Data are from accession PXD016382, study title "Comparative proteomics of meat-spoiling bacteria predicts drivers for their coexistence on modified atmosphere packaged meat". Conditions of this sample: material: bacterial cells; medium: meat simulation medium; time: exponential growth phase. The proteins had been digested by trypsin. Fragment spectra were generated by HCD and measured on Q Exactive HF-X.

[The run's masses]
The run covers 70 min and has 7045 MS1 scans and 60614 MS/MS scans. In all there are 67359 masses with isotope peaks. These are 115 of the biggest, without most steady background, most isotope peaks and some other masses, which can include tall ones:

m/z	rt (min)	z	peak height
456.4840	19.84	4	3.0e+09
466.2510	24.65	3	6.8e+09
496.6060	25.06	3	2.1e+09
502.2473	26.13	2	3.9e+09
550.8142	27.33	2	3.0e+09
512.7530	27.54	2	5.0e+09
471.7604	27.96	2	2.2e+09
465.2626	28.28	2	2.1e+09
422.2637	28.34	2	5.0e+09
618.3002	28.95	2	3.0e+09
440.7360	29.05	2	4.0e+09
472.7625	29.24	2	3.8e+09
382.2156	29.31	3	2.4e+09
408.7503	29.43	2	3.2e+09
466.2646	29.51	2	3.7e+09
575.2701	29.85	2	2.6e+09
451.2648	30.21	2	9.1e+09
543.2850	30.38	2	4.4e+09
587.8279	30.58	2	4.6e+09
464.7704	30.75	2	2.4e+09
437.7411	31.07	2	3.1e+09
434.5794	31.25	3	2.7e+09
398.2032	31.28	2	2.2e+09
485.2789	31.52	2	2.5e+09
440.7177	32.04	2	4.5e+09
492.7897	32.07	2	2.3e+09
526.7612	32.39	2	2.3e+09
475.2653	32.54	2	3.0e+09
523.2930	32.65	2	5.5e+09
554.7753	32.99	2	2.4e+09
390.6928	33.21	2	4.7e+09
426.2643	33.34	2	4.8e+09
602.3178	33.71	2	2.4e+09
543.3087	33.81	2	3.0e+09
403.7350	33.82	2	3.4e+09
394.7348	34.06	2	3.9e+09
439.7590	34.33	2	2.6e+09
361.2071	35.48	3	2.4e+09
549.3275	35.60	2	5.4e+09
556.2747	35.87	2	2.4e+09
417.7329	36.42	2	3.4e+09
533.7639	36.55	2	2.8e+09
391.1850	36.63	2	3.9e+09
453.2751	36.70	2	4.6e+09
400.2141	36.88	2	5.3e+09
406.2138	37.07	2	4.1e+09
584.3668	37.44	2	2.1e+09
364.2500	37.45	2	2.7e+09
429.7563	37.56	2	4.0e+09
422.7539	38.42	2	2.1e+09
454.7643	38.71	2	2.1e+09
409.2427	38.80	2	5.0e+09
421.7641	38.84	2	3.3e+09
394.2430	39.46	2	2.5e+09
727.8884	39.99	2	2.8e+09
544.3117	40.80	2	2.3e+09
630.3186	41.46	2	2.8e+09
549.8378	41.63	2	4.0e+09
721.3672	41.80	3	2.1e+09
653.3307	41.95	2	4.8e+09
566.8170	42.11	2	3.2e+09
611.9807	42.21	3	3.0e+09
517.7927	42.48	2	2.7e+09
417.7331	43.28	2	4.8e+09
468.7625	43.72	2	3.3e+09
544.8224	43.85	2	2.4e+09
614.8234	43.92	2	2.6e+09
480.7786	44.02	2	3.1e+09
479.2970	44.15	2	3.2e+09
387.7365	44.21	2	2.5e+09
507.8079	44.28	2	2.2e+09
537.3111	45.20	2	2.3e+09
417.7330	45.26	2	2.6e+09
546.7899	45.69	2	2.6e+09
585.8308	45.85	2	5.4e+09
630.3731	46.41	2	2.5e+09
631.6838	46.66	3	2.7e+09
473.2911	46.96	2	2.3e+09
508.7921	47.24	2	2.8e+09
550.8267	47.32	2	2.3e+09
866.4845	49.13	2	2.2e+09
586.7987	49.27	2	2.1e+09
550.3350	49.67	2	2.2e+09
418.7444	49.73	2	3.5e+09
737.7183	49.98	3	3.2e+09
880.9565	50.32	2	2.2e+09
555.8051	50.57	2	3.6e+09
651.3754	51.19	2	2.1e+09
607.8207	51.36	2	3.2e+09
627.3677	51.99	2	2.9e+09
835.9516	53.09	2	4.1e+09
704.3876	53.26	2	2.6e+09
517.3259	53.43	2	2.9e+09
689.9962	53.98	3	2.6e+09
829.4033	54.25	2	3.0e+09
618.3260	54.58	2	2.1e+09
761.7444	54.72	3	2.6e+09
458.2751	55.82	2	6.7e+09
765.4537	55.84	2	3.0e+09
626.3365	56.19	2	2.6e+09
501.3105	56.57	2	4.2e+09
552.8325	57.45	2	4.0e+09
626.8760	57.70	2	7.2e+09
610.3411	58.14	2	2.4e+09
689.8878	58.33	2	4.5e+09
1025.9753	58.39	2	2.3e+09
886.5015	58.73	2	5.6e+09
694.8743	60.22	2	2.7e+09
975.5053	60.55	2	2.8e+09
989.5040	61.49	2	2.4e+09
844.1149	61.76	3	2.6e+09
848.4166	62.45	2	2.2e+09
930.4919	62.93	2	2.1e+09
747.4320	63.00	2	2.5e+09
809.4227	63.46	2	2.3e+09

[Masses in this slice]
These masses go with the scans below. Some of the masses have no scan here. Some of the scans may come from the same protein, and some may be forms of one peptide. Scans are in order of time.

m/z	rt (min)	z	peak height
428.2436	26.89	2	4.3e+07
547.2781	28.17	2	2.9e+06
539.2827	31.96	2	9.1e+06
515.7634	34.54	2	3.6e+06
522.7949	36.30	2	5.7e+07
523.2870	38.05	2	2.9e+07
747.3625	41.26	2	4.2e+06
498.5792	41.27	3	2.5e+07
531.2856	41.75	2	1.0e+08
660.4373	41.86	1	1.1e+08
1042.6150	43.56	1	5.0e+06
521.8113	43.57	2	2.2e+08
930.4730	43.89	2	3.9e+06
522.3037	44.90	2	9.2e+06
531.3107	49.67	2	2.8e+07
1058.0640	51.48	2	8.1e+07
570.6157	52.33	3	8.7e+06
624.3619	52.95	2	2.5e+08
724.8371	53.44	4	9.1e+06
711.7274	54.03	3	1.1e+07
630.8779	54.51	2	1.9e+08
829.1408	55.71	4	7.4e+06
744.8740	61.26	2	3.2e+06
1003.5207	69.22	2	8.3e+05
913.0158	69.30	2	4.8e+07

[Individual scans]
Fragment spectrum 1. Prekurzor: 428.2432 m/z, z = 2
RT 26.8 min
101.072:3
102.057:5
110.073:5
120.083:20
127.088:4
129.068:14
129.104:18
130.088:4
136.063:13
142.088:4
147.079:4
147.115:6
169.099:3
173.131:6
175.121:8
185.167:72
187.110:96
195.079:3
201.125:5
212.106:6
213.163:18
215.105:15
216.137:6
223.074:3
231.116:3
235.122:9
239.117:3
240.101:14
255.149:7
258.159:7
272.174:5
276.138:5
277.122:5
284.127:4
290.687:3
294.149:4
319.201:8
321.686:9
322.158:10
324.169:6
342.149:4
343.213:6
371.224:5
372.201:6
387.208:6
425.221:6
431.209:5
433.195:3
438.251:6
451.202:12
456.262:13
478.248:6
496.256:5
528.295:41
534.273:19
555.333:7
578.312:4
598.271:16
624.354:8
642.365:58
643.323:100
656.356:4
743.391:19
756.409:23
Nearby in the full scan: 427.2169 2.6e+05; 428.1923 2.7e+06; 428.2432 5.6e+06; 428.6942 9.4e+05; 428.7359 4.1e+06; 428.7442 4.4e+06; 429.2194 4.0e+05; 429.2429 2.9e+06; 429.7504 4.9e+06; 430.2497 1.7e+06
Top candidate: VLN(deam)GQAPR [99%]
Source protein: Phosphoglycerate dehydrogenase (C122C_0947, A0A9Q3SYZ3)
What each peak is: imm Q 101.072, y(1) 175.121, a(2) 185.167, b(2) 213.163, y(2)-NH3 255.149, y(2) 272.174, y(3) 343.213, y(5) 528.295, y(6) 643.323, y(7) 756.409

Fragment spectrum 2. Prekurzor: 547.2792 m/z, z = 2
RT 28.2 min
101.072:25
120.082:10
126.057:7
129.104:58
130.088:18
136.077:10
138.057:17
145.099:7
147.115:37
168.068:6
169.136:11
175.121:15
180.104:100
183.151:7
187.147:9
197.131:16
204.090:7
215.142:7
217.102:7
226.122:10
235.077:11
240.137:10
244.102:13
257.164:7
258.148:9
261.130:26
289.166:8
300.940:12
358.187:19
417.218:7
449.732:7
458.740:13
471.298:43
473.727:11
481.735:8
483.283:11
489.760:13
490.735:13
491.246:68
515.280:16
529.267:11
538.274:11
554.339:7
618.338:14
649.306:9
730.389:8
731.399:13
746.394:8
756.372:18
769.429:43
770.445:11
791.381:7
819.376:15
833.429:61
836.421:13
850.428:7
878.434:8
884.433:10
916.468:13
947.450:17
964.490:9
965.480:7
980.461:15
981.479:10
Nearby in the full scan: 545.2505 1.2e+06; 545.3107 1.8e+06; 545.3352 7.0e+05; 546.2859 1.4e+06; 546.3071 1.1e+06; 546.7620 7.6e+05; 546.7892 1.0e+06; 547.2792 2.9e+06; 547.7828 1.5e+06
Top candidate: IM(ox)SQM(ox)PNLK [99%]
Source protein: Phosphoglycerate dehydrogenase (C122C_0947, A0A9Q3SYZ3)
What each peak is: imm Q 101.072, y(1)-H2O 129.104, y(1)-NH3 130.088, y(1) 147.115, b(2)-CH4SO 197.131, b(2) 261.130, y(7)²⁺ 417.218, y(8)-CH4SO²⁺ 458.740, y(4) 471.298, y(8)-H2O²⁺ 481.735, y(8)²⁺ 490.735, precursor-CH4SO²⁺ 515.280, precursor-H2O²⁺ 538.274, y(5)-CH4SO 554.339, y(5) 618.338, y(6) 746.394, y(7)-CH4SO 769.429, y(7) 833.429, y(8)-CH4SO 916.468, b(8) 947.450, y(8) 980.461

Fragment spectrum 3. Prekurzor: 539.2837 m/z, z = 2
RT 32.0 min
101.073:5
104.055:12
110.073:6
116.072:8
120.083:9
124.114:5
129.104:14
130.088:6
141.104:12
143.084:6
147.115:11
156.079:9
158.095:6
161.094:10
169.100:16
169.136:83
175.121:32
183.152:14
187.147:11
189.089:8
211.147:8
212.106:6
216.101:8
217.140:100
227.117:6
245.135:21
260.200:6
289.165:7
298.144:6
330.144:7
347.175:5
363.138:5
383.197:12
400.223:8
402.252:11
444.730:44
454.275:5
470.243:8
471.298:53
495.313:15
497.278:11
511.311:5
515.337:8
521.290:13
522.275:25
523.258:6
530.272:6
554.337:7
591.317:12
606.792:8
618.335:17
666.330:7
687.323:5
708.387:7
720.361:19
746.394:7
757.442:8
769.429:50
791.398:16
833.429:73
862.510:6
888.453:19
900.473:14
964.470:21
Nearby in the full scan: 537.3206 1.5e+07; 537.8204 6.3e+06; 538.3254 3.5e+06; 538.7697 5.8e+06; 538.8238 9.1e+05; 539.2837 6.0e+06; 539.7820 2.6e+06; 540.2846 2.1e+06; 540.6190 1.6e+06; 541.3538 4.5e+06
Relative to scan 2, the neutral mass is about 15.99 Da lighter. Shared peaks include scan 2's y(1), y(4), y(5), y(6) and y(7). Moved by the same mass: scan 2's b(2) to 245.135, y(8) to 964.470.
Top candidate: IMSQM(ox)PNLK [99%]
Source protein: Phosphoglycerate dehydrogenase (C122C_0947, A0A9Q3SYZ3)
What each peak is: imm Q 101.073, imm M 104.055, y(1)-H2O 129.104, y(1)-NH3 130.088, y(1) 147.115, a(2) 217.140, b(2) 245.135, y(2) 260.200, internal SQM(ox) 363.138, y(4)-NH3 454.275, y(4) 471.298, precursor-H2O²⁺ 530.272, y(5)-CH4SO 554.337, y(5) 618.335, y(6) 746.394, y(7)-CH4SO 769.429, y(7) 833.429, y(8)-CH4SO 900.473, y(8) 964.470

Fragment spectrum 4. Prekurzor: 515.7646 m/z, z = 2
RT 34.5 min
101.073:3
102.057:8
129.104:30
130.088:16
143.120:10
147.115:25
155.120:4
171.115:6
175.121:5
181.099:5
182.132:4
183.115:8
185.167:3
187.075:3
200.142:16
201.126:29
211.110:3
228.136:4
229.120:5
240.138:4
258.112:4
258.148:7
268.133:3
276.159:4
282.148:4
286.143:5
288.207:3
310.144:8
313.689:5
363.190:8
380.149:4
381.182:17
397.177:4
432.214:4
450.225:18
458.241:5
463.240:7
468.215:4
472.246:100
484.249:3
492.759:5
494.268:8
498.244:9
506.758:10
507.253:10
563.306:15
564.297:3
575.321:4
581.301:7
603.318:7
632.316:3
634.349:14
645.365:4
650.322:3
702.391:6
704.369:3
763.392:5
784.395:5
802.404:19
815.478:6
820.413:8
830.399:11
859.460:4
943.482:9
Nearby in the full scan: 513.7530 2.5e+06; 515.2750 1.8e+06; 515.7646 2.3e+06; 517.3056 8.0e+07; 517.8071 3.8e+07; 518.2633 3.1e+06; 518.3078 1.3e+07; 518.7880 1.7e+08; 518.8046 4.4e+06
Top candidate: SGVHLSSSEK [70%]; or something unlisted [30%]
Source protein: MurR/RpiR family transcriptional regulator (RAK27_01655, A0AAW9JYE2, Carnobacterium maltaromaticum), if the peptide is right
What each peak is: imm E 102.057, y(1)-H2O 129.104, y(1)-NH3 130.088, y(1) 147.115, y(2)-H2O 258.148, y(2) 276.159, b(6)-H2O²⁺ 282.148, y(3) 363.190, b(4) 381.182, y(4)-H2O 432.214, y(4) 450.225, y(9)-H2O²⁺ 463.240, y(9)²⁺ 472.246, b(5) 494.268, precursor-H2O²⁺ 506.758, precursor-NH3²⁺ 507.253, b(6) 581.301, y(6)-H2O 632.316, b(7)-H2O 650.322, y(9) 943.482

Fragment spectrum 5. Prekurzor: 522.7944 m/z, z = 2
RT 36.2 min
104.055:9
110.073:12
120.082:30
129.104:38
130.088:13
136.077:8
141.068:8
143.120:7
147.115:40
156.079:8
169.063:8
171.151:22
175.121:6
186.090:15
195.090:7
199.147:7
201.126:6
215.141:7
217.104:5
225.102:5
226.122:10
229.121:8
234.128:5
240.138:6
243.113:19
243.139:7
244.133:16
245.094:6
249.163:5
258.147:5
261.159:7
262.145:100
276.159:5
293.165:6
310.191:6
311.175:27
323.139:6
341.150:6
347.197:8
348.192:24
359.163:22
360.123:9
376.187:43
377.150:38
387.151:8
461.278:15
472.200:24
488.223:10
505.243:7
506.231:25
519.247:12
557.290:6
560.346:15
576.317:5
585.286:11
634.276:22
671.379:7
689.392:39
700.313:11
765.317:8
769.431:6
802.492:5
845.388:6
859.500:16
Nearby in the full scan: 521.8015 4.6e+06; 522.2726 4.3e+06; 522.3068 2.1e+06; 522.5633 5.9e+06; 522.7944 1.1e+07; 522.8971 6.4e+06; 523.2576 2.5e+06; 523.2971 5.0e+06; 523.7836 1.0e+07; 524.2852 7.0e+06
Top candidate: ANGIEVISNK [99%]
Source protein: Phosphoglycerate dehydrogenase (C122C_0947, A0A9Q3SYZ3)
What each peak is: y(1)-H2O 129.104, y(1)-NH3 130.088, y(1) 147.115, b(2)-NH3 169.063, b(2) 186.090, b(3)-H2O 225.102, b(3) 243.113, y(2)-NH3 244.133, y(2) 261.159, y(3) 348.192, y(4) 461.278, y(5) 560.346, y(6)-H2O 671.379, y(6) 689.392, y(8) 859.500
Apparently also in the isolation window: HGGYGLDTMDGDAEK, charge 3, m/z 522.56; its peaks: b(2) 195.090, y(2) 276.159, y(3) 347.197, b(5) 472.200, y(5) 519.247, b(6) 585.286, y(6) 634.276, b(7) 700.313, y(7) 765.317

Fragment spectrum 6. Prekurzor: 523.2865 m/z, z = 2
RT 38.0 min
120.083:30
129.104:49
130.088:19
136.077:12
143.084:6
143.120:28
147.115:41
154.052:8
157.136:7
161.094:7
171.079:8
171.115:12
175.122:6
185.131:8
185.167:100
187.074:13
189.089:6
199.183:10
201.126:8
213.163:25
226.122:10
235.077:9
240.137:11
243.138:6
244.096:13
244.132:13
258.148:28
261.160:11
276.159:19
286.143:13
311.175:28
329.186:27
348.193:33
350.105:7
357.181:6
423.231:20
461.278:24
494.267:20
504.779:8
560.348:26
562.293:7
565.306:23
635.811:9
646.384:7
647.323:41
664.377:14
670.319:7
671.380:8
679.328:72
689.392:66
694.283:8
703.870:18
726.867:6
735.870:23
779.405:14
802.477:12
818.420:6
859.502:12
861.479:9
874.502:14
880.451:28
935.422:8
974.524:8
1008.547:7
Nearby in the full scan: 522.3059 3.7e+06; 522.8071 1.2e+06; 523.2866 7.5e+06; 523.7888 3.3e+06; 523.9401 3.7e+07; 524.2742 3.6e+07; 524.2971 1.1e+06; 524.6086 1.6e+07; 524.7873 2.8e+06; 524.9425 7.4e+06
Relative to scan 5, this peptide measures about 0.98 Da heavier. Shared peaks include that scan's y(1), y(2), y(3), y(4), y(5), y(6) and y(8). Shifted by that mass: scan 5's b(2) to 187.074, b(3) to 244.096.
Top candidate: AN(deam)GIEVISNK [99%]
Source protein: Phosphoglycerate dehydrogenase (C122C_0947, A0A9Q3SYZ3)
What each peak is: y(1)-H2O 129.104, y(1)-NH3 130.088, y(1) 147.115, b(2) 187.074, b(3) 244.096, y(2)-NH3 244.132, y(2) 261.160, internal N(deam)GI 286.143, a(4) 329.186, y(3) 348.193, b(4) 357.181, y(4) 461.278, y(5) 560.348, y(6)-H2O 671.380, y(6) 689.392, y(7) 802.477, y(8) 859.502, y(9) 974.524

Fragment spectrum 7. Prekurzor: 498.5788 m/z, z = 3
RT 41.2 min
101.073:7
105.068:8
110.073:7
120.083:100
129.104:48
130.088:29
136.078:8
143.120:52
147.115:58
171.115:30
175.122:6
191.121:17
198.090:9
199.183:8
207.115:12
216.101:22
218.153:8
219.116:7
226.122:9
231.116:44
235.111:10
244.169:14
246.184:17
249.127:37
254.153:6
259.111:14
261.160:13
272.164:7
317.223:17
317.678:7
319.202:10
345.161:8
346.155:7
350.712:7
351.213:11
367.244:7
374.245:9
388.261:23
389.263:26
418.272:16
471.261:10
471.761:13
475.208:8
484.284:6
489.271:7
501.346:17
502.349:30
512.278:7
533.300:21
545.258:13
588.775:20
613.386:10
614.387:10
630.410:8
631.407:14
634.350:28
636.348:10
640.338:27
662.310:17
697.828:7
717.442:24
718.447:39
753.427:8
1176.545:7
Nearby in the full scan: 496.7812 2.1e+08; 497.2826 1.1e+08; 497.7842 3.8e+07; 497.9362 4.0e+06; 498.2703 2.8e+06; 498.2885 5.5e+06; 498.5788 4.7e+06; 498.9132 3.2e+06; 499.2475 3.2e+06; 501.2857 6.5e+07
Top candidate: VAFSSDNHFDLNK [99%]
Source protein: Metallophosphoesterase (C122C_0878, A0A9Q3XTW4)
What each peak is: imm H 110.073, imm F 120.083, y(1)-H2O 129.104, y(1)-NH3 130.088, a(2) 143.120, y(1) 147.115, b(2) 171.115, y(2) 261.160, y(3) 374.245, y(4)-H2O 471.261, y(4) 489.271, y(9)²⁺ 545.258, y(10)²⁺ 588.775, y(5) 636.348, y(11)²⁺ 662.310, y(12)²⁺ 697.828, y(10) 1176.545

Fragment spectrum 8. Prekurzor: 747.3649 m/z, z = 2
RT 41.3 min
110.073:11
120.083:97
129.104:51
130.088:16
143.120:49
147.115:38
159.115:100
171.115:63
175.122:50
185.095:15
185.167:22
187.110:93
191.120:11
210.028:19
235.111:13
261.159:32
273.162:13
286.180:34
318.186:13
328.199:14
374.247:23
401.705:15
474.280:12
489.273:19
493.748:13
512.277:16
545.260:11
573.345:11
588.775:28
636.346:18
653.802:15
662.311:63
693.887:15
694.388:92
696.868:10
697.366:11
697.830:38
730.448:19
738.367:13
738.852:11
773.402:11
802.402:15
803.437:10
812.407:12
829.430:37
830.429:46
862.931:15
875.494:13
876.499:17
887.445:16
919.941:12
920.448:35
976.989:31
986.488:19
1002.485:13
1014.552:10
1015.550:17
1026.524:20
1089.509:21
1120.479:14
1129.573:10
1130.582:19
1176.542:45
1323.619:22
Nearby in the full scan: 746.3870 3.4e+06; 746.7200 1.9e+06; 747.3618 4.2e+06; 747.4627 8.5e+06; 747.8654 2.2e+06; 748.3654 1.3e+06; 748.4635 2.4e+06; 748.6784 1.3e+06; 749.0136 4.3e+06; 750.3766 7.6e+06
The same neutral mass as scan 7, in a different charge state and at about the same time. Shared peaks include scan 7's y(3), y(4), y(5), y(9)²⁺, y(10), y(10)²⁺, y(11)²⁺ and y(12)²⁺.
Top candidate: VAFSSDNHFDLNK [99%]
Source protein: Metallophosphoesterase (C122C_0878, A0A9Q3XTW4)
What each peak is: imm H 110.073, imm F 120.083, y(1)-H2O 129.104, y(1)-NH3 130.088, a(2) 143.120, y(1) 147.115, b(2) 171.115, y(2) 261.159, b(3) 318.186, y(3) 374.247, y(4) 489.273, y(9)²⁺ 545.260, y(10)²⁺ 588.775, y(5) 636.346, y(11)-NH3²⁺ 653.802, y(11)²⁺ 662.311, y(12)²⁺ 697.830, precursor-H2O²⁺ 738.367, precursor-NH3²⁺ 738.852, y(6) 773.402, y(7) 887.445, y(8) 1002.485, y(9) 1089.509, b(10) 1120.479, y(10) 1176.542, y(11) 1323.619
Apparently also in the isolation window: SVVLDTTEYVDGKPETQQAR, charge 3, m/z 746.05; its peaks: y(1) 175.122, b(2) 187.110, b(3) 286.180, y(7) 829.430, y(9) 1014.552, y(10) 1129.573

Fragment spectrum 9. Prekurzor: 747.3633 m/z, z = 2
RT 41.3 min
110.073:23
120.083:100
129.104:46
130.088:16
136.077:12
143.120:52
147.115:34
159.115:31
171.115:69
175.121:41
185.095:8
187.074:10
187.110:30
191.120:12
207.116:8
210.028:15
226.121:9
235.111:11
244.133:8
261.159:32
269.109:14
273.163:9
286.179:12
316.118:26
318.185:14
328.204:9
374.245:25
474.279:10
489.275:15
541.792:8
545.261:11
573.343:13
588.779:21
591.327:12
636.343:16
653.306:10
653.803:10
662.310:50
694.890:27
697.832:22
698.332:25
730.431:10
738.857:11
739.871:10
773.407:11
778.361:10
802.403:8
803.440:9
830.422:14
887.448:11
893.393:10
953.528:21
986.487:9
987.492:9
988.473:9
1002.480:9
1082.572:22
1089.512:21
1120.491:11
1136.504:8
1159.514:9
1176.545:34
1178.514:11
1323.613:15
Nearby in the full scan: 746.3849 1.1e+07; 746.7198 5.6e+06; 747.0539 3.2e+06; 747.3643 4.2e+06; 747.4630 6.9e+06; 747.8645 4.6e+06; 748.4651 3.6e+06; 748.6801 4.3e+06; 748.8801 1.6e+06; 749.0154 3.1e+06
Same neutral mass as scan 7, in a different charge state and at about the same time. The peaks in common include that scan's y(3), y(4), y(5), y(9)²⁺, y(10), y(10)²⁺, y(11)²⁺ and y(12)²⁺.
Top candidate: VAFSSDNHFDLNK [99%]
Source protein: Metallophosphoesterase (C122C_0878, A0A9Q3XTW4)
What each peak is: imm H 110.073, imm F 120.083, y(1)-H2O 129.104, y(1)-NH3 130.088, a(2) 143.120, y(1) 147.115, b(2) 171.115, internal FS-CO 207.116, internal FS 235.111, y(2)-NH3 244.133, y(2) 261.159, b(3) 318.185, y(3) 374.245, y(4) 489.275, y(9)²⁺ 545.261, y(10)²⁺ 588.779, y(5) 636.343, y(11)-H2O²⁺ 653.306, y(11)-NH3²⁺ 653.803, y(11)²⁺ 662.310, y(12)²⁺ 697.832, y(12)²⁺ M+1 698.332, precursor-NH3²⁺ 738.857, y(6) 773.407, y(7) 887.448, y(8) 1002.480, y(9) 1089.512, b(10) 1120.491, y(10)-NH3 1159.514, y(10) 1176.545, y(11) 1323.613

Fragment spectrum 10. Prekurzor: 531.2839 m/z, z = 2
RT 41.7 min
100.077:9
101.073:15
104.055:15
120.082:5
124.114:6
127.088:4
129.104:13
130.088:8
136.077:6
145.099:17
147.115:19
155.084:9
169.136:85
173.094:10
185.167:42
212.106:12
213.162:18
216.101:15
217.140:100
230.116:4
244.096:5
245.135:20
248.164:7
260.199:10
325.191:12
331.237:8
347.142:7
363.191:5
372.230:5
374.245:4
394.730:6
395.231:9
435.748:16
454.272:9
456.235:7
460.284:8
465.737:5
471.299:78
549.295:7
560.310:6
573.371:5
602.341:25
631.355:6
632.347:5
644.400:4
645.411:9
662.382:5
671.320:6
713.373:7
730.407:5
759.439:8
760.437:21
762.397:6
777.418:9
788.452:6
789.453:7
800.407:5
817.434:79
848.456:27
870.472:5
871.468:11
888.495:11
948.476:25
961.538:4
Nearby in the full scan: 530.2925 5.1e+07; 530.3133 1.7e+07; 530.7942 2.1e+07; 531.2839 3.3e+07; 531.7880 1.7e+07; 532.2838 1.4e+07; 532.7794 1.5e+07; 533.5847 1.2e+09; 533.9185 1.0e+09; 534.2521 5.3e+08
Relative to scan 3, the neutral mass is about 16.00 Da lighter. The peaks in common include that scan's b(2), y(1), y(2) and y(4). Shifted by that mass: that scan's y(5) to 602.341, y(6) to 730.407, y(7) to 817.434, y(8) to 948.476.
Top candidate: IMSQMPNLK [99%]
Source protein: Phosphoglycerate dehydrogenase (C122C_0947, A0A9Q3SYZ3)
What each peak is: imm Q 101.073, imm M 104.055, y(1)-H2O 129.104, y(1)-NH3 130.088, y(1) 147.115, internal PN 212.106, internal SQ 216.101, a(2) 217.140, b(2) 245.135, y(2) 260.199, internal PNL 325.191, internal MSQ 347.142, y(3) 374.245, y(4)-NH3 454.272, internal MPNL 456.235, y(8)-H2O²⁺ 465.737, y(4) 471.299, y(5) 602.341, y(6)-NH3 713.373, y(6) 730.407, y(7)-NH3 800.407, y(7) 817.434, y(8) 948.476
Apparently also in the isolation window: ATQDALEALK, charge 2, m/z 530.30; its peaks: b(2) 173.094, y(3) 331.237, y(4) 460.284, y(5) 573.371, y(7) 759.439

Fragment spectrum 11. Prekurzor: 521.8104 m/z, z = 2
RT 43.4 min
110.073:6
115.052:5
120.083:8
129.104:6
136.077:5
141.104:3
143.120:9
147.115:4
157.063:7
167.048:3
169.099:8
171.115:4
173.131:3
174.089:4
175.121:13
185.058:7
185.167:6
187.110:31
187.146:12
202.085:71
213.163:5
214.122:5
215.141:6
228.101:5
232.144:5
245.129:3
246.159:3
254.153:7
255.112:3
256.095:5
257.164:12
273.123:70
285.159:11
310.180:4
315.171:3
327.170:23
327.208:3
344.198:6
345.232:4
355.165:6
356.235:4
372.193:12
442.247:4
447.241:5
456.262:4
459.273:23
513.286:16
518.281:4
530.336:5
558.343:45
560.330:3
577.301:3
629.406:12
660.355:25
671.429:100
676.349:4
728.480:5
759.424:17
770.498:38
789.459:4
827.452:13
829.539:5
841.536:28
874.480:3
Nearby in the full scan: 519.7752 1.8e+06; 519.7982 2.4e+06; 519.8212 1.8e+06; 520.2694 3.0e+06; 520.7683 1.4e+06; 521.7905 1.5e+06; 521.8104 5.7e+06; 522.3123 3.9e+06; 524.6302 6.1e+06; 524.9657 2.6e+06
Top candidate: SNAVLVNIGR [99%]
Source protein: Phosphoglycerate dehydrogenase (C122C_0947, A0A9Q3SYZ3)
What each peak is: internal AV-CO 143.120, internal AV 171.115, a(2) 174.089, y(1) 175.121, b(2)-NH3 185.058, internal VL-CO 185.167, b(2) 202.085, internal VL 213.163, internal VN 214.122, y(2) 232.144, a(3) 245.129, b(3)-H2O 255.112, b(3)-NH3 256.095, b(3) 273.123, internal LVN 327.208, a(4) 344.198, y(3) 345.232, b(4)-NH3 355.165, b(4) 372.193, y(4)-NH3 442.247, y(4) 459.273, y(5) 558.343, y(6) 671.429, y(7) 770.498, y(8) 841.536
Apparently also in the isolation window: GGGIVFGPSPR, charge 2, m/z 522.29; its peaks: b(2) 115.052, b(4) 285.159, y(4) 456.262, y(5) 513.286, y(6) 660.355, y(7) 759.424

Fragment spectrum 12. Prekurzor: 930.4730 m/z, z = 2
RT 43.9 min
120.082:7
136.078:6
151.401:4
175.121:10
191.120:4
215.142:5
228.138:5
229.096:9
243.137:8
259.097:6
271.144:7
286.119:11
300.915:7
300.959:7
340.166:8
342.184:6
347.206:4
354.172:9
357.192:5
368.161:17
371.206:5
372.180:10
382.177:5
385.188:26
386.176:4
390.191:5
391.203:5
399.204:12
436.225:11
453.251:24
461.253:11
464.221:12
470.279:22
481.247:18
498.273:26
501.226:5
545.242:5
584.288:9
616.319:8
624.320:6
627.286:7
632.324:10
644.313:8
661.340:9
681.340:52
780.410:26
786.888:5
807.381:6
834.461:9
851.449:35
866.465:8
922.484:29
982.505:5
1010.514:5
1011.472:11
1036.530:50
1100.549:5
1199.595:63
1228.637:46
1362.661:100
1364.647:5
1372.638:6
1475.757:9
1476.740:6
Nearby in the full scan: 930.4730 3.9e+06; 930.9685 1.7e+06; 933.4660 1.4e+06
Top candidate: VGNNIYYNAAVGYNTAR [90%]
Source protein: Metallophosphoesterase (C122C_0878, A0A9Q3XTW4)
What each peak is: imm Y 136.078, y(1) 175.121, internal NI 228.138, internal NN 229.096, b(3) 271.144, internal GNN 286.119, internal NNI 342.184, y(3) 347.206, a(4) 357.192, b(4)-NH3 368.161, b(4) 385.188, internal NIY 391.203, internal GNNI 399.204, y(4) 461.253, a(5) 470.279, b(5)-NH3 481.247, b(5) 498.273, y(5) 624.320, b(6)-NH3 644.313, b(6) 661.340, y(6) 681.340, y(7) 780.410, y(14)-NH3²⁺ 786.888, b(7)-NH3 807.381, y(8) 851.449, y(9) 922.484, y(10) 1036.530, y(11) 1199.595, y(12) 1362.661, y(13) 1475.757

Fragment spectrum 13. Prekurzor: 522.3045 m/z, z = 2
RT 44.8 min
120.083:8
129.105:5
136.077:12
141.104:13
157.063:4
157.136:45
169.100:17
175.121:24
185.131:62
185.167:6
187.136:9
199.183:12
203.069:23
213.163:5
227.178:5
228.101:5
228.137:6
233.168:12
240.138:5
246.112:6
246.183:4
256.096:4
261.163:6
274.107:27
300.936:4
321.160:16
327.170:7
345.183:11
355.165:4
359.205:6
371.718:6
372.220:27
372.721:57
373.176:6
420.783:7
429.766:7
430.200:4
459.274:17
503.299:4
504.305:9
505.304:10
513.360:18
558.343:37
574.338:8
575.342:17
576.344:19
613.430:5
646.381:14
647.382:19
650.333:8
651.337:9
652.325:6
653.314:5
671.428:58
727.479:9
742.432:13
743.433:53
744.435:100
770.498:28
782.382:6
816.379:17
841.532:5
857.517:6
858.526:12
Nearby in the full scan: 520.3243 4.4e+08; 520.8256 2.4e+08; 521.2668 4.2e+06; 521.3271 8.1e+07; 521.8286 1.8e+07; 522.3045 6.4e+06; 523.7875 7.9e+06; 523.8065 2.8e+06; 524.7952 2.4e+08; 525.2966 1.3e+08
Against scan 11, the neutral mass is about 0.99 Da heavier. The peaks in common include that scan's y(1), y(4), y(5), y(6), y(7) and y(8). Moved by the same mass: scan 11's b(2) to 203.069, b(3) to 274.107, b(4) to 373.176.
Top candidate: SN(deam)AVLVNIGR [98%]
Source protein: Phosphoglycerate dehydrogenase (C122C_0947, A0A9Q3SYZ3)
What each peak is: y(1) 175.121, b(2) 203.069, a(3) 246.112, b(3)-H2O 256.096, b(3) 274.107, a(4) 345.183, b(4)-H2O 355.165, b(4) 373.176, y(4) 459.274, y(5) 558.343, y(6) 671.428, y(7) 770.498, y(8) 841.532

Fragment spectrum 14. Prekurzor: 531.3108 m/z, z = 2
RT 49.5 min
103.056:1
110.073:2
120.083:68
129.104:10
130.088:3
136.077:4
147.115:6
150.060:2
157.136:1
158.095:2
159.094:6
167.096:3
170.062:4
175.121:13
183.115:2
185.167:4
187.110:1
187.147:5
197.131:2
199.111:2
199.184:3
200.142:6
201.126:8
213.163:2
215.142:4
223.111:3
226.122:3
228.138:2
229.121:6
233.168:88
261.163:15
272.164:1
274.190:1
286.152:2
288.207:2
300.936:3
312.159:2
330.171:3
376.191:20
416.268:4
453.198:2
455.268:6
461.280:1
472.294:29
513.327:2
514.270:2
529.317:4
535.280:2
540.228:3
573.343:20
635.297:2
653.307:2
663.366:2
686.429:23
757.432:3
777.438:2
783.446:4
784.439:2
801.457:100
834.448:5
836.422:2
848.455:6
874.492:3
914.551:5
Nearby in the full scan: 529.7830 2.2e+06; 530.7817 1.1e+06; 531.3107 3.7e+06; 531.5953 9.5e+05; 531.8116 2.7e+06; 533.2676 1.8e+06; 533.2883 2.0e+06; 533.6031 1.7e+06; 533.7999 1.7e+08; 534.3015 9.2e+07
Top candidate: FIDLTPTVR [99%]
Source protein: Metallophosphoesterase (C122C_0878, A0A9Q3XTW4)
What each peak is: imm F 120.083, y(1)-NH3 158.095, y(1) 175.121, internal TV-H2O 183.115, internal LT-CO 187.147, internal LT-H2O 197.131, internal TP 199.111, internal TV 201.126, internal LT 215.142, y(4)-NH3²⁺ 228.138, internal ID 229.121, a(2) 233.168, b(2) 261.163, y(2) 274.190, internal DLT-H2O 312.159, internal DLT 330.171, b(3) 376.191, y(4)-NH3 455.268, y(4) 472.294, y(5) 573.343, y(6) 686.429, y(7)-H2O 783.446, y(7) 801.457, y(8) 914.551

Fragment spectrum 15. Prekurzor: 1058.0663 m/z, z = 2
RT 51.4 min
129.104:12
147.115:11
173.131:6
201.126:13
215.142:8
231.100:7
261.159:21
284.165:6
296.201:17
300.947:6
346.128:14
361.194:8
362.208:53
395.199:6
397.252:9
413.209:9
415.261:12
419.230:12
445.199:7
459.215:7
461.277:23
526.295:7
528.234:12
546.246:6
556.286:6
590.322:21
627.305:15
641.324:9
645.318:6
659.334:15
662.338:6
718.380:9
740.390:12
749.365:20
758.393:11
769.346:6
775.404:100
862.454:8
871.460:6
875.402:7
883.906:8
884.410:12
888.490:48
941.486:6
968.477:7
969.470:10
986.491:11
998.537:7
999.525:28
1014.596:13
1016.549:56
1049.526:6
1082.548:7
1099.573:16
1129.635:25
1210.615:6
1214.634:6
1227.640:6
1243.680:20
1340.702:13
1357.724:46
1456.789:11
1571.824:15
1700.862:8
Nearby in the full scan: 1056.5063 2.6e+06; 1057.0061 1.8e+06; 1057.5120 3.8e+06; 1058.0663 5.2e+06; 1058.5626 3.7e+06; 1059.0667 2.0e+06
Top candidate: LSITEDVNNIQIGQEVTNK [99%]
Source protein: Phosphoglycerate dehydrogenase (C122C_0947, A0A9Q3SYZ3)
What each peak is: y(1)-H2O 129.104, y(1) 147.115, a(2) 173.131, b(2) 201.126, internal IT 215.142, internal TE 231.100, y(2) 261.159, b(3)-H2O 296.201, internal TED 346.128, y(3) 362.208, b(4)-H2O 397.252, b(4) 415.261, internal TEDV 445.199, internal ITED 459.215, y(4) 461.277, b(5)-H2O 526.295, y(5) 590.322, b(6)-H2O 641.324, b(6) 659.334, y(6) 718.380, b(7)-H2O 740.390, y(7) 775.404, y(8)-NH3 871.460, y(8) 888.490, b(9)-H2O 968.477, b(9)-NH3 969.470, b(9) 986.491, y(9)-H2O 998.537, y(9)-NH3 999.525, y(9) 1016.549, b(10)-NH3 1082.548, b(10) 1099.573, y(10) 1129.635, b(11)-NH3 1210.615, b(11) 1227.640, y(11) 1243.680, y(12) 1357.724, y(13) 1456.789, y(14) 1571.824, y(15) 1700.862

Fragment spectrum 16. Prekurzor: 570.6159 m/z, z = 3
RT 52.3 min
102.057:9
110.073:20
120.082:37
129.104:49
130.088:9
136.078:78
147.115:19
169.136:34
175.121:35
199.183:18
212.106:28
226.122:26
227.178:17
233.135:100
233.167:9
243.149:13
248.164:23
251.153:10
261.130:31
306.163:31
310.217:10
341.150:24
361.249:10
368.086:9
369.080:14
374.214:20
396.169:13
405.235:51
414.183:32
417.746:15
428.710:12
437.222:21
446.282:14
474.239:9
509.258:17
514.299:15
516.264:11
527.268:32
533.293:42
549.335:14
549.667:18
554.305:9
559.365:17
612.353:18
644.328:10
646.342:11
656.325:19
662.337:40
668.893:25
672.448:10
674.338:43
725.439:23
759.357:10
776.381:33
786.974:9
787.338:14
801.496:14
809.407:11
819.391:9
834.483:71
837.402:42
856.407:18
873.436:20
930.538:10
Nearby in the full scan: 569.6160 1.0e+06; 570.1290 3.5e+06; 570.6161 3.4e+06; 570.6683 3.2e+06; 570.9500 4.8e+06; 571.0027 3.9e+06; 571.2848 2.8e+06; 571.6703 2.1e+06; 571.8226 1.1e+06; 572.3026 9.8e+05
Top candidate: EFHLFYPNEQVMR [99%]
Source protein: Methylated-DNA--[protein]-cysteine S-methyltransferase (KIJ12_08795, A0A9Q3SYE2)
What each peak is: a(1) 102.057, imm H 110.073, imm F 120.082, imm Y 136.078, y(1) 175.121, internal HL 251.153, y(2) 306.163, b(3)-H2O 396.169, y(3) 405.235, b(3) 414.183, y(7)-NH3²⁺ 428.710, y(7)²⁺ 437.222, b(4)-H2O 509.258, y(4)-NH3 516.264, b(4) 527.268, y(4) 533.293, y(5)-H2O 644.328, a(5) 646.342, b(5)-H2O 656.325, y(5) 662.337, b(5) 674.338, y(6)-NH3 759.357, y(6) 776.381, a(6) 809.407, b(6)-H2O 819.391, b(6) 837.402, y(7)-NH3 856.407, y(7) 873.436
Apparently also in the isolation window: NPEELISALR, charge 2, m/z 571.32; its peaks: b(2) 212.106, b(3) 341.150, y(5) 559.365, y(6) 672.448, y(7) 801.496, y(8) 930.538

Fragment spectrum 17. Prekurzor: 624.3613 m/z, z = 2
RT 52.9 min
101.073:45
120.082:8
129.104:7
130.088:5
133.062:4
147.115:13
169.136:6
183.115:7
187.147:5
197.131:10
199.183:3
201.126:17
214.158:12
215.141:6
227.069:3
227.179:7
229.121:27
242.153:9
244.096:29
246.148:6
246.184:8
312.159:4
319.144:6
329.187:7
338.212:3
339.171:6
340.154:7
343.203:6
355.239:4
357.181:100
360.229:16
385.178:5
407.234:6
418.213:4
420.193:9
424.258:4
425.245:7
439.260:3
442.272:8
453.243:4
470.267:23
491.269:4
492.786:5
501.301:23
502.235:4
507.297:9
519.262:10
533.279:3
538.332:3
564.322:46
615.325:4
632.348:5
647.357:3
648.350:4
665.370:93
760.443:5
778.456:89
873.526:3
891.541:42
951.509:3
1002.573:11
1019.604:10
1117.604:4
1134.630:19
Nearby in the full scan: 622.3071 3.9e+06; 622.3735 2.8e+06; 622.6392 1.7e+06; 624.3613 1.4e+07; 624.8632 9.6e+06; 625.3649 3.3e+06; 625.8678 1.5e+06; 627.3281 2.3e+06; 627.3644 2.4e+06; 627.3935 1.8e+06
Top candidate: IDQLLTGFNVK [99%]
Source protein: Phosphoglycerate dehydrogenase (C122C_0947, A0A9Q3SYZ3)
What each peak is: imm Q 101.073, imm F 120.082, y(1)-H2O 129.104, y(1)-NH3 130.088, y(1) 147.115, internal LT-CO 187.147, internal LT-H2O 197.131, internal LL-CO 199.183, a(2) 201.126, internal QL-CO 214.158, internal LT 215.141, internal LL 227.179, b(2) 229.121, internal QL 242.153, internal DQ 244.096, y(2) 246.184, internal GFN 319.144, a(3) 329.187, b(3)-H2O 339.171, b(3)-NH3 340.154, y(3)-NH3 343.203, internal QLL 355.239, b(3) 357.181, y(3) 360.229, internal GFNV 418.213, internal TGFN 420.193, a(4) 442.272, b(4)-NH3 453.243, b(4) 470.267, y(9)-H2O²⁺ 501.301, y(4) 507.297, y(5) 564.322, y(6)-H2O 647.357, y(6)-NH3 648.350, y(6) 665.370, y(7)-H2O 760.443, y(7) 778.456, y(8)-H2O 873.526, y(8) 891.541, y(9)-NH3 1002.573, y(9) 1019.604, y(10)-NH3 1117.604, y(10) 1134.630

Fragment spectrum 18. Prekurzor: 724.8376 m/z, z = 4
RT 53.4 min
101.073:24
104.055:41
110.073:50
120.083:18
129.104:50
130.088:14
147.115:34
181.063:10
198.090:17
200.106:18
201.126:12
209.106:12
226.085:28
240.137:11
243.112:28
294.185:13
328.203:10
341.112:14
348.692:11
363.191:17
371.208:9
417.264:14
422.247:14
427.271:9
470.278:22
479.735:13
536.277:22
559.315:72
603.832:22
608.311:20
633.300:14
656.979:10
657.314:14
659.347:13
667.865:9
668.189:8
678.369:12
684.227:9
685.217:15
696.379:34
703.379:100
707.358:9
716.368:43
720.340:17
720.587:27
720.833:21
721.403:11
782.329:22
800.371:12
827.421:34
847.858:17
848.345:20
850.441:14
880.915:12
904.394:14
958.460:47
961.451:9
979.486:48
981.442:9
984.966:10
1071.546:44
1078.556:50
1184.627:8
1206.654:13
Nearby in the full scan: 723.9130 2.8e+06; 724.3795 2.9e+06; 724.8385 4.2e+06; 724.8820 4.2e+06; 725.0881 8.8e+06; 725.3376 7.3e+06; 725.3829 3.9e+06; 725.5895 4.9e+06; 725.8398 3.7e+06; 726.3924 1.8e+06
Top candidate: QNDDNDLIAHSDADGMILMMHPVSEK [90%]
Source protein: Phosphoglycerate dehydrogenase (C122C_0947, A0A9Q3SYZ3)
What each peak is: a(1) 101.073, imm M 104.055, imm H 110.073, y(1)-H2O 129.104, y(1)-NH3 130.088, y(1) 147.115, internal AH 209.106, b(2)-NH3 226.085, b(2) 243.112, b(3)-NH3 341.112, y(6)²⁺ 348.692, y(3) 363.191, y(8)²⁺ 479.735, y(9)²⁺ 536.277, y(5) 559.315, y(17)³⁺ 633.300, y(18)³⁺ 656.979, y(18)³⁺ M+1 657.314, y(6)-H2O 678.369, b(6)-H2O 684.227, b(6)-NH3 685.217, y(6) 696.379, precursor-H2O⁴⁺ 720.340, precursor-NH3⁴⁺ 720.587, precursor-NH3⁴⁺ M+1 720.833, b(15)-H2O²⁺ 782.329, y(7) 827.421, b(16)-H2O²⁺ 847.858, b(16)-NH3²⁺ 848.345, y(16)²⁺ 880.915, b(17)-H2O²⁺ 904.394, y(8) 958.460, b(9)-H2O 981.442, y(18)²⁺ 984.966, y(9) 1071.546, y(10) 1184.627

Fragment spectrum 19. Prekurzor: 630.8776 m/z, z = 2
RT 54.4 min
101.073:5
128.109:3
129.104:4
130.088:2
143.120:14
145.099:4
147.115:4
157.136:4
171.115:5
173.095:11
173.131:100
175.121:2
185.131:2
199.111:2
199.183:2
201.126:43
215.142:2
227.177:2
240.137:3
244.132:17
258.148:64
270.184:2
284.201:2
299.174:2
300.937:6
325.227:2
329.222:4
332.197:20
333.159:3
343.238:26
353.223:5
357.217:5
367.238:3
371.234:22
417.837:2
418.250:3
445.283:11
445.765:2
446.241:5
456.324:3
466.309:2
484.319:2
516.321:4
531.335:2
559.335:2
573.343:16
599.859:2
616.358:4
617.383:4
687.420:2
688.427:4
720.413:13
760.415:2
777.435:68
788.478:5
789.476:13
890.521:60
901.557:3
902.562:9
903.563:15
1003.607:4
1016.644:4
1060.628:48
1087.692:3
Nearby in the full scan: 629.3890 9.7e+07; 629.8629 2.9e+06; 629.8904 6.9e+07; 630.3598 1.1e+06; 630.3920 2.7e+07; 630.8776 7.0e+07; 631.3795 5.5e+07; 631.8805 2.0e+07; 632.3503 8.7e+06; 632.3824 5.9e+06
Top candidate: TVGIIGFGAIGQK [99%]
Source protein: Phosphoglycerate dehydrogenase (C122C_0947, A0A9Q3SYZ3)
What each peak is: imm Q 101.073, y(1)-H2O 129.104, y(1)-NH3 130.088, internal GI-CO 143.120, y(1) 147.115, internal AI-CO 157.136, internal GI 171.115, a(2) 173.131, internal AI 185.131, internal II-CO 199.183, b(2) 201.126, internal II 227.177, b(3)-H2O 240.137, b(3) 258.148, internal VGI 270.184, internal GII 284.201, internal IGQ 299.174, y(3) 332.197, internal GFGA 333.159, a(4) 343.238, b(4)-H2O 353.223, b(4) 371.234, y(4) 445.283, y(9)²⁺ 445.765, a(5) 456.324, b(5)-H2O 466.309, b(5) 484.319, y(5) 516.321, y(6) 573.343, y(7) 720.413, y(8)-NH3 760.415, y(8) 777.435, y(9) 890.521, y(10) 1003.607, y(11) 1060.628
Apparently also in the isolation window: TAAIITAINTIR, charge 2, m/z 629.39; its peaks: b(2) 173.095, y(1) 175.121, b(3) 244.132, b(4) 357.217, y(6) 687.420, y(7) 788.478, y(8) 901.557

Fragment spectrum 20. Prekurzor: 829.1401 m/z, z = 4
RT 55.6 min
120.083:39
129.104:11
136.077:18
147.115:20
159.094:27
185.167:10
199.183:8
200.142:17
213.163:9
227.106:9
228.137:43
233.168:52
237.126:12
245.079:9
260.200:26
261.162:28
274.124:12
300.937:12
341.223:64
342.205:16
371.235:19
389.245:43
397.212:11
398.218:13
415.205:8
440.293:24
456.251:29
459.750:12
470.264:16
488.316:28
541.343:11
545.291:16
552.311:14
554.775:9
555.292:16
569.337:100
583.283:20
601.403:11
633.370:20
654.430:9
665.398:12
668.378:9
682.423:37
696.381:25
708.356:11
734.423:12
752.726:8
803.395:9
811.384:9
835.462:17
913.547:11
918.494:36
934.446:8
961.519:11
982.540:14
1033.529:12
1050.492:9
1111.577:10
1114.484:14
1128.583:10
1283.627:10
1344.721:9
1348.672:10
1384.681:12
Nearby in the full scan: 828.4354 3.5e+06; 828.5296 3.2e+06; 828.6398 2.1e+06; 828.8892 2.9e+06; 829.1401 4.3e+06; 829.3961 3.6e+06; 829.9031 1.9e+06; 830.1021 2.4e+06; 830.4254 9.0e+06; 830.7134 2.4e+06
Top candidate: FIAGNHDMGNGVTYDELESDIDPLYFHNK isolated at M+2 [80%]; or FIAGNHDMGN(deam)GVTYDELESDIDPLYFHNK isolated at M+1 [10%]
The extra dalton could be deamidation or an isotope peak.
Source protein: Metallophosphoesterase (C122C_0878, A0A9Q3XTW4)
What each peak is (first sequence): imm F 120.083, y(1)-H2O 129.104, imm Y 136.077, y(1) 147.115, a(2) 233.168, b(2) 261.162, y(3) 398.218, y(7)²⁺ 459.750, y(4) 545.291, y(5) 708.356, y(7) 918.494, y(8) 1033.529, b(11) 1114.484, y(9)-H2O 1128.583, y(11) 1348.672

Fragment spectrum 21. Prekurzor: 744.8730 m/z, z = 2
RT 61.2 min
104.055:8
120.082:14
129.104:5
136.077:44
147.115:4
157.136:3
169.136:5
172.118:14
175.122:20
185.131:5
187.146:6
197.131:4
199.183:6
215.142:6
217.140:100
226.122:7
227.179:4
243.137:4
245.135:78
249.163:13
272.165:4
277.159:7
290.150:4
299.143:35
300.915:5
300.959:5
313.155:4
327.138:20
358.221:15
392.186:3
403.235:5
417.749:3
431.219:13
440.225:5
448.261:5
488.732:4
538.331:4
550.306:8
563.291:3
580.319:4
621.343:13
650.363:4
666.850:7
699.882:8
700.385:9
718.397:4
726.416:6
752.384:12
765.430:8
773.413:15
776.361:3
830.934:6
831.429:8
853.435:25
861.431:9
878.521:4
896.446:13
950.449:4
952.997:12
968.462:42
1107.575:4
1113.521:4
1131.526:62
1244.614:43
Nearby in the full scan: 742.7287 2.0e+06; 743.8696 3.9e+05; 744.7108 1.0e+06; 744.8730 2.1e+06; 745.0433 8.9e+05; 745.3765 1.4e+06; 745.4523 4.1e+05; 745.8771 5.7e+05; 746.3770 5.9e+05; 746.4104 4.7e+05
Top candidate: MIIYDTMAFLDR [99%]
Source protein: Methylated-DNA--[protein]-cysteine S-methyltransferase (KIJ12_08795, A0A9Q3SYE2)
What each peak is: imm M 104.055, imm F 120.082, imm Y 136.077, y(1) 175.122, internal II-CO 199.183, a(2) 217.140, internal II 227.179, b(2) 245.135, internal IY-CO 249.163, internal IY 277.159, y(2) 290.150, b(3) 358.221, internal IYD 392.186, y(3) 403.235, y(4) 550.306, y(5) 621.343, y(6) 752.384, y(7) 853.435, y(8)-H2O 950.449, y(8) 968.462, y(9)-H2O 1113.521, y(9) 1131.526, y(10) 1244.614

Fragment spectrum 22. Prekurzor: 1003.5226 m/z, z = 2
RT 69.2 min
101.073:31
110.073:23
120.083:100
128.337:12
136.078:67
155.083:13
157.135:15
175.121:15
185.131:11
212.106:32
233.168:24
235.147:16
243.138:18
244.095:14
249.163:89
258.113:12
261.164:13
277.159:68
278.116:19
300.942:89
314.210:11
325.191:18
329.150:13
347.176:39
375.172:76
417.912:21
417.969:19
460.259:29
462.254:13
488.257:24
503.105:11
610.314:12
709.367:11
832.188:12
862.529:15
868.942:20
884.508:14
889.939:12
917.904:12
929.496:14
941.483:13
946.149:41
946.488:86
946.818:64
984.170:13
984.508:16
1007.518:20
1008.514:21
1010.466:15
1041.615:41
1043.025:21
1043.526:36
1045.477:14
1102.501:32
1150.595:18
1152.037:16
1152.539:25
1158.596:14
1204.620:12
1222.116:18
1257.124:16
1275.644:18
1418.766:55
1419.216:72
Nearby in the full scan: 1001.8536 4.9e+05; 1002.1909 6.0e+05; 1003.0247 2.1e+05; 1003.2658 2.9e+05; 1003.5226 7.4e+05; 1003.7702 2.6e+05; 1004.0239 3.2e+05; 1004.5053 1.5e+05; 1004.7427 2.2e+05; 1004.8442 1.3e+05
Top candidate: unassigned

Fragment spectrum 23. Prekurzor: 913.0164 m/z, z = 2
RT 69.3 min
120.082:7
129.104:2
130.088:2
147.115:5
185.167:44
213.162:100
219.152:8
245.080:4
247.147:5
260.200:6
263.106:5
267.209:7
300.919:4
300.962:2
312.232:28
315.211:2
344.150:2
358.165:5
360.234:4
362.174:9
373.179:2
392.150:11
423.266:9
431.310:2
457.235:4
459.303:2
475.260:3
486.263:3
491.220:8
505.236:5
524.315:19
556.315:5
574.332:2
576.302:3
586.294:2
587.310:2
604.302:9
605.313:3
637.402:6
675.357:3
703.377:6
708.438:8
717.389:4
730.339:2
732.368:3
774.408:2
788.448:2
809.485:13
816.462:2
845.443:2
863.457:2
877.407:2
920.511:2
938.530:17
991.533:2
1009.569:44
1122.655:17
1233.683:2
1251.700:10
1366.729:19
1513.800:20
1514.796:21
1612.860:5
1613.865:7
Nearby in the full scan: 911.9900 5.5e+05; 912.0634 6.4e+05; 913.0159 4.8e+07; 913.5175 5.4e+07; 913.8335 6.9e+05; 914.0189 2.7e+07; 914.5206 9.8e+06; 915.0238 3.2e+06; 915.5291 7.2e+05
Top candidate: VLVFDEIAETAITYLK [99%]
Source protein: Phosphoglycerate dehydrogenase (C122C_0947, A0A9Q3SYZ3)
What each peak is: imm F 120.082, y(1)-H2O 129.104, y(1)-NH3 130.088, y(1) 147.115, a(2) 185.167, b(2) 213.162, internal VF-CO 219.152, internal DE 245.080, internal VF 247.147, y(2) 260.200, internal FD 263.106, b(3) 312.232, internal DEI 358.165, internal LVF 360.234, internal VFD 362.174, internal AETA 373.179, internal FDE 392.150, y(3) 423.266, a(4) 431.310, b(4) 459.303, internal LVFD 475.260, internal VFDE 491.220, internal FDEI 505.236, y(4) 524.315, b(5)-H2O 556.315, b(5) 574.332, y(5) 637.402, y(12)-NH3²⁺ 675.357, b(6) 703.377, y(6) 708.438, y(7) 809.485, b(7) 816.462, y(8) 938.530, y(9) 1009.569, y(10) 1122.655, y(11)-H2O 1233.683, y(11) 1251.700, y(12) 1366.729, y(13) 1513.800, y(13) M+1 1514.796, y(14) 1612.860, y(14) M+1 1613.865

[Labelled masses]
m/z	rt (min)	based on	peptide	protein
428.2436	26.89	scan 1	VLN(deam)GQAPR	Phosphoglycerate dehydrogenase (A0A9Q3SYZ3)
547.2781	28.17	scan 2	IM(ox)SQM(ox)PNLK	Phosphoglycerate dehydrogenase (A0A9Q3SYZ3)
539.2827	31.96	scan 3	IMSQM(ox)PNLK	Phosphoglycerate dehydrogenase (A0A9Q3SYZ3)
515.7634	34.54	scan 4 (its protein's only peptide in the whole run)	SGVHLSSSEK (uncertain)	MurR/RpiR family transcriptional regulator (A0AAW9JYE2), if the peptide is right (rests on one peptide)
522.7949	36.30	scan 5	ANGIEVISNK	Phosphoglycerate dehydrogenase (A0A9Q3SYZ3)
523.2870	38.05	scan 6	AN(deam)GIEVISNK	Phosphoglycerate dehydrogenase (A0A9Q3SYZ3)
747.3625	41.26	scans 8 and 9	VAFSSDNHFDLNK	Metallophosphoesterase (A0A9Q3XTW4)
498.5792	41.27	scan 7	VAFSSDNHFDLNK	Metallophosphoesterase (A0A9Q3XTW4)
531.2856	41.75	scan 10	IMSQMPNLK	Phosphoglycerate dehydrogenase (A0A9Q3SYZ3)
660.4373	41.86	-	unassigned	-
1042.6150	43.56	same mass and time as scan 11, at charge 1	SNAVLVNIGR	Phosphoglycerate dehydrogenase (A0A9Q3SYZ3)
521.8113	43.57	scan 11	SNAVLVNIGR	Phosphoglycerate dehydrogenase (A0A9Q3SYZ3)
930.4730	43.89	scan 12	VGNNIYYNAAVGYNTAR	Metallophosphoesterase (A0A9Q3XTW4)
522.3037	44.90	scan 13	SN(deam)AVLVNIGR	Phosphoglycerate dehydrogenase (A0A9Q3SYZ3)
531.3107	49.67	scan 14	FIDLTPTVR	Metallophosphoesterase (A0A9Q3XTW4)
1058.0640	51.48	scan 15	LSITEDVNNIQIGQEVTNK	Phosphoglycerate dehydrogenase (A0A9Q3SYZ3)
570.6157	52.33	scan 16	EFHLFYPNEQVMR	Methylated-DNA--[protein]-cysteine S-methyltransferase (A0A9Q3SYE2)
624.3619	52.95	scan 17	IDQLLTGFNVK	Phosphoglycerate dehydrogenase (A0A9Q3SYZ3)
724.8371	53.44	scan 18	QNDDNDLIAHSDADGMILMMHPVSEK	Phosphoglycerate dehydrogenase (A0A9Q3SYZ3)
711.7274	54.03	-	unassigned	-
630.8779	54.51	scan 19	TVGIIGFGAIGQK	Phosphoglycerate dehydrogenase (A0A9Q3SYZ3)
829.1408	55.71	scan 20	FIAGNHDMGNGVTYDELESDIDPLYFHNK isolated at M+2 (uncertain)	Metallophosphoesterase (A0A9Q3XTW4)
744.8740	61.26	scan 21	MIIYDTMAFLDR	Methylated-DNA--[protein]-cysteine S-methyltransferase (A0A9Q3SYE2)
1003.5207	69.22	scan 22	unassigned	-
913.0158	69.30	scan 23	VLVFDEIAETAITYLK	Phosphoglycerate dehydrogenase (A0A9Q3SYZ3)

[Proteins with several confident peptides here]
- Scans 1, 2, 3, 5, 6, 10, 11, 13, 15, 17, 18, 19 and 23: 9 peptides of Phosphoglycerate dehydrogenase (C122C_0947, A0A9Q3SYZ3). These scans cover residues 4-64, 119-161, 214-223 and 294-301 of its 305 residues.
- Scans 7, 8, 9, 12, 14 and 20: 4 peptides of Metallophosphoesterase (C122C_0878, A0A9Q3XTW4). These scans cover residues 3-15, 69-106 and 231-247 of its 269 residues.
- Scans 16 and 21: 2 peptides of Methylated-DNA--[protein]-cysteine S-methyltransferase (KIJ12_08795, A0A9Q3SYE2). These scans cover residues 1-12 and 35-47 of its 174 residues.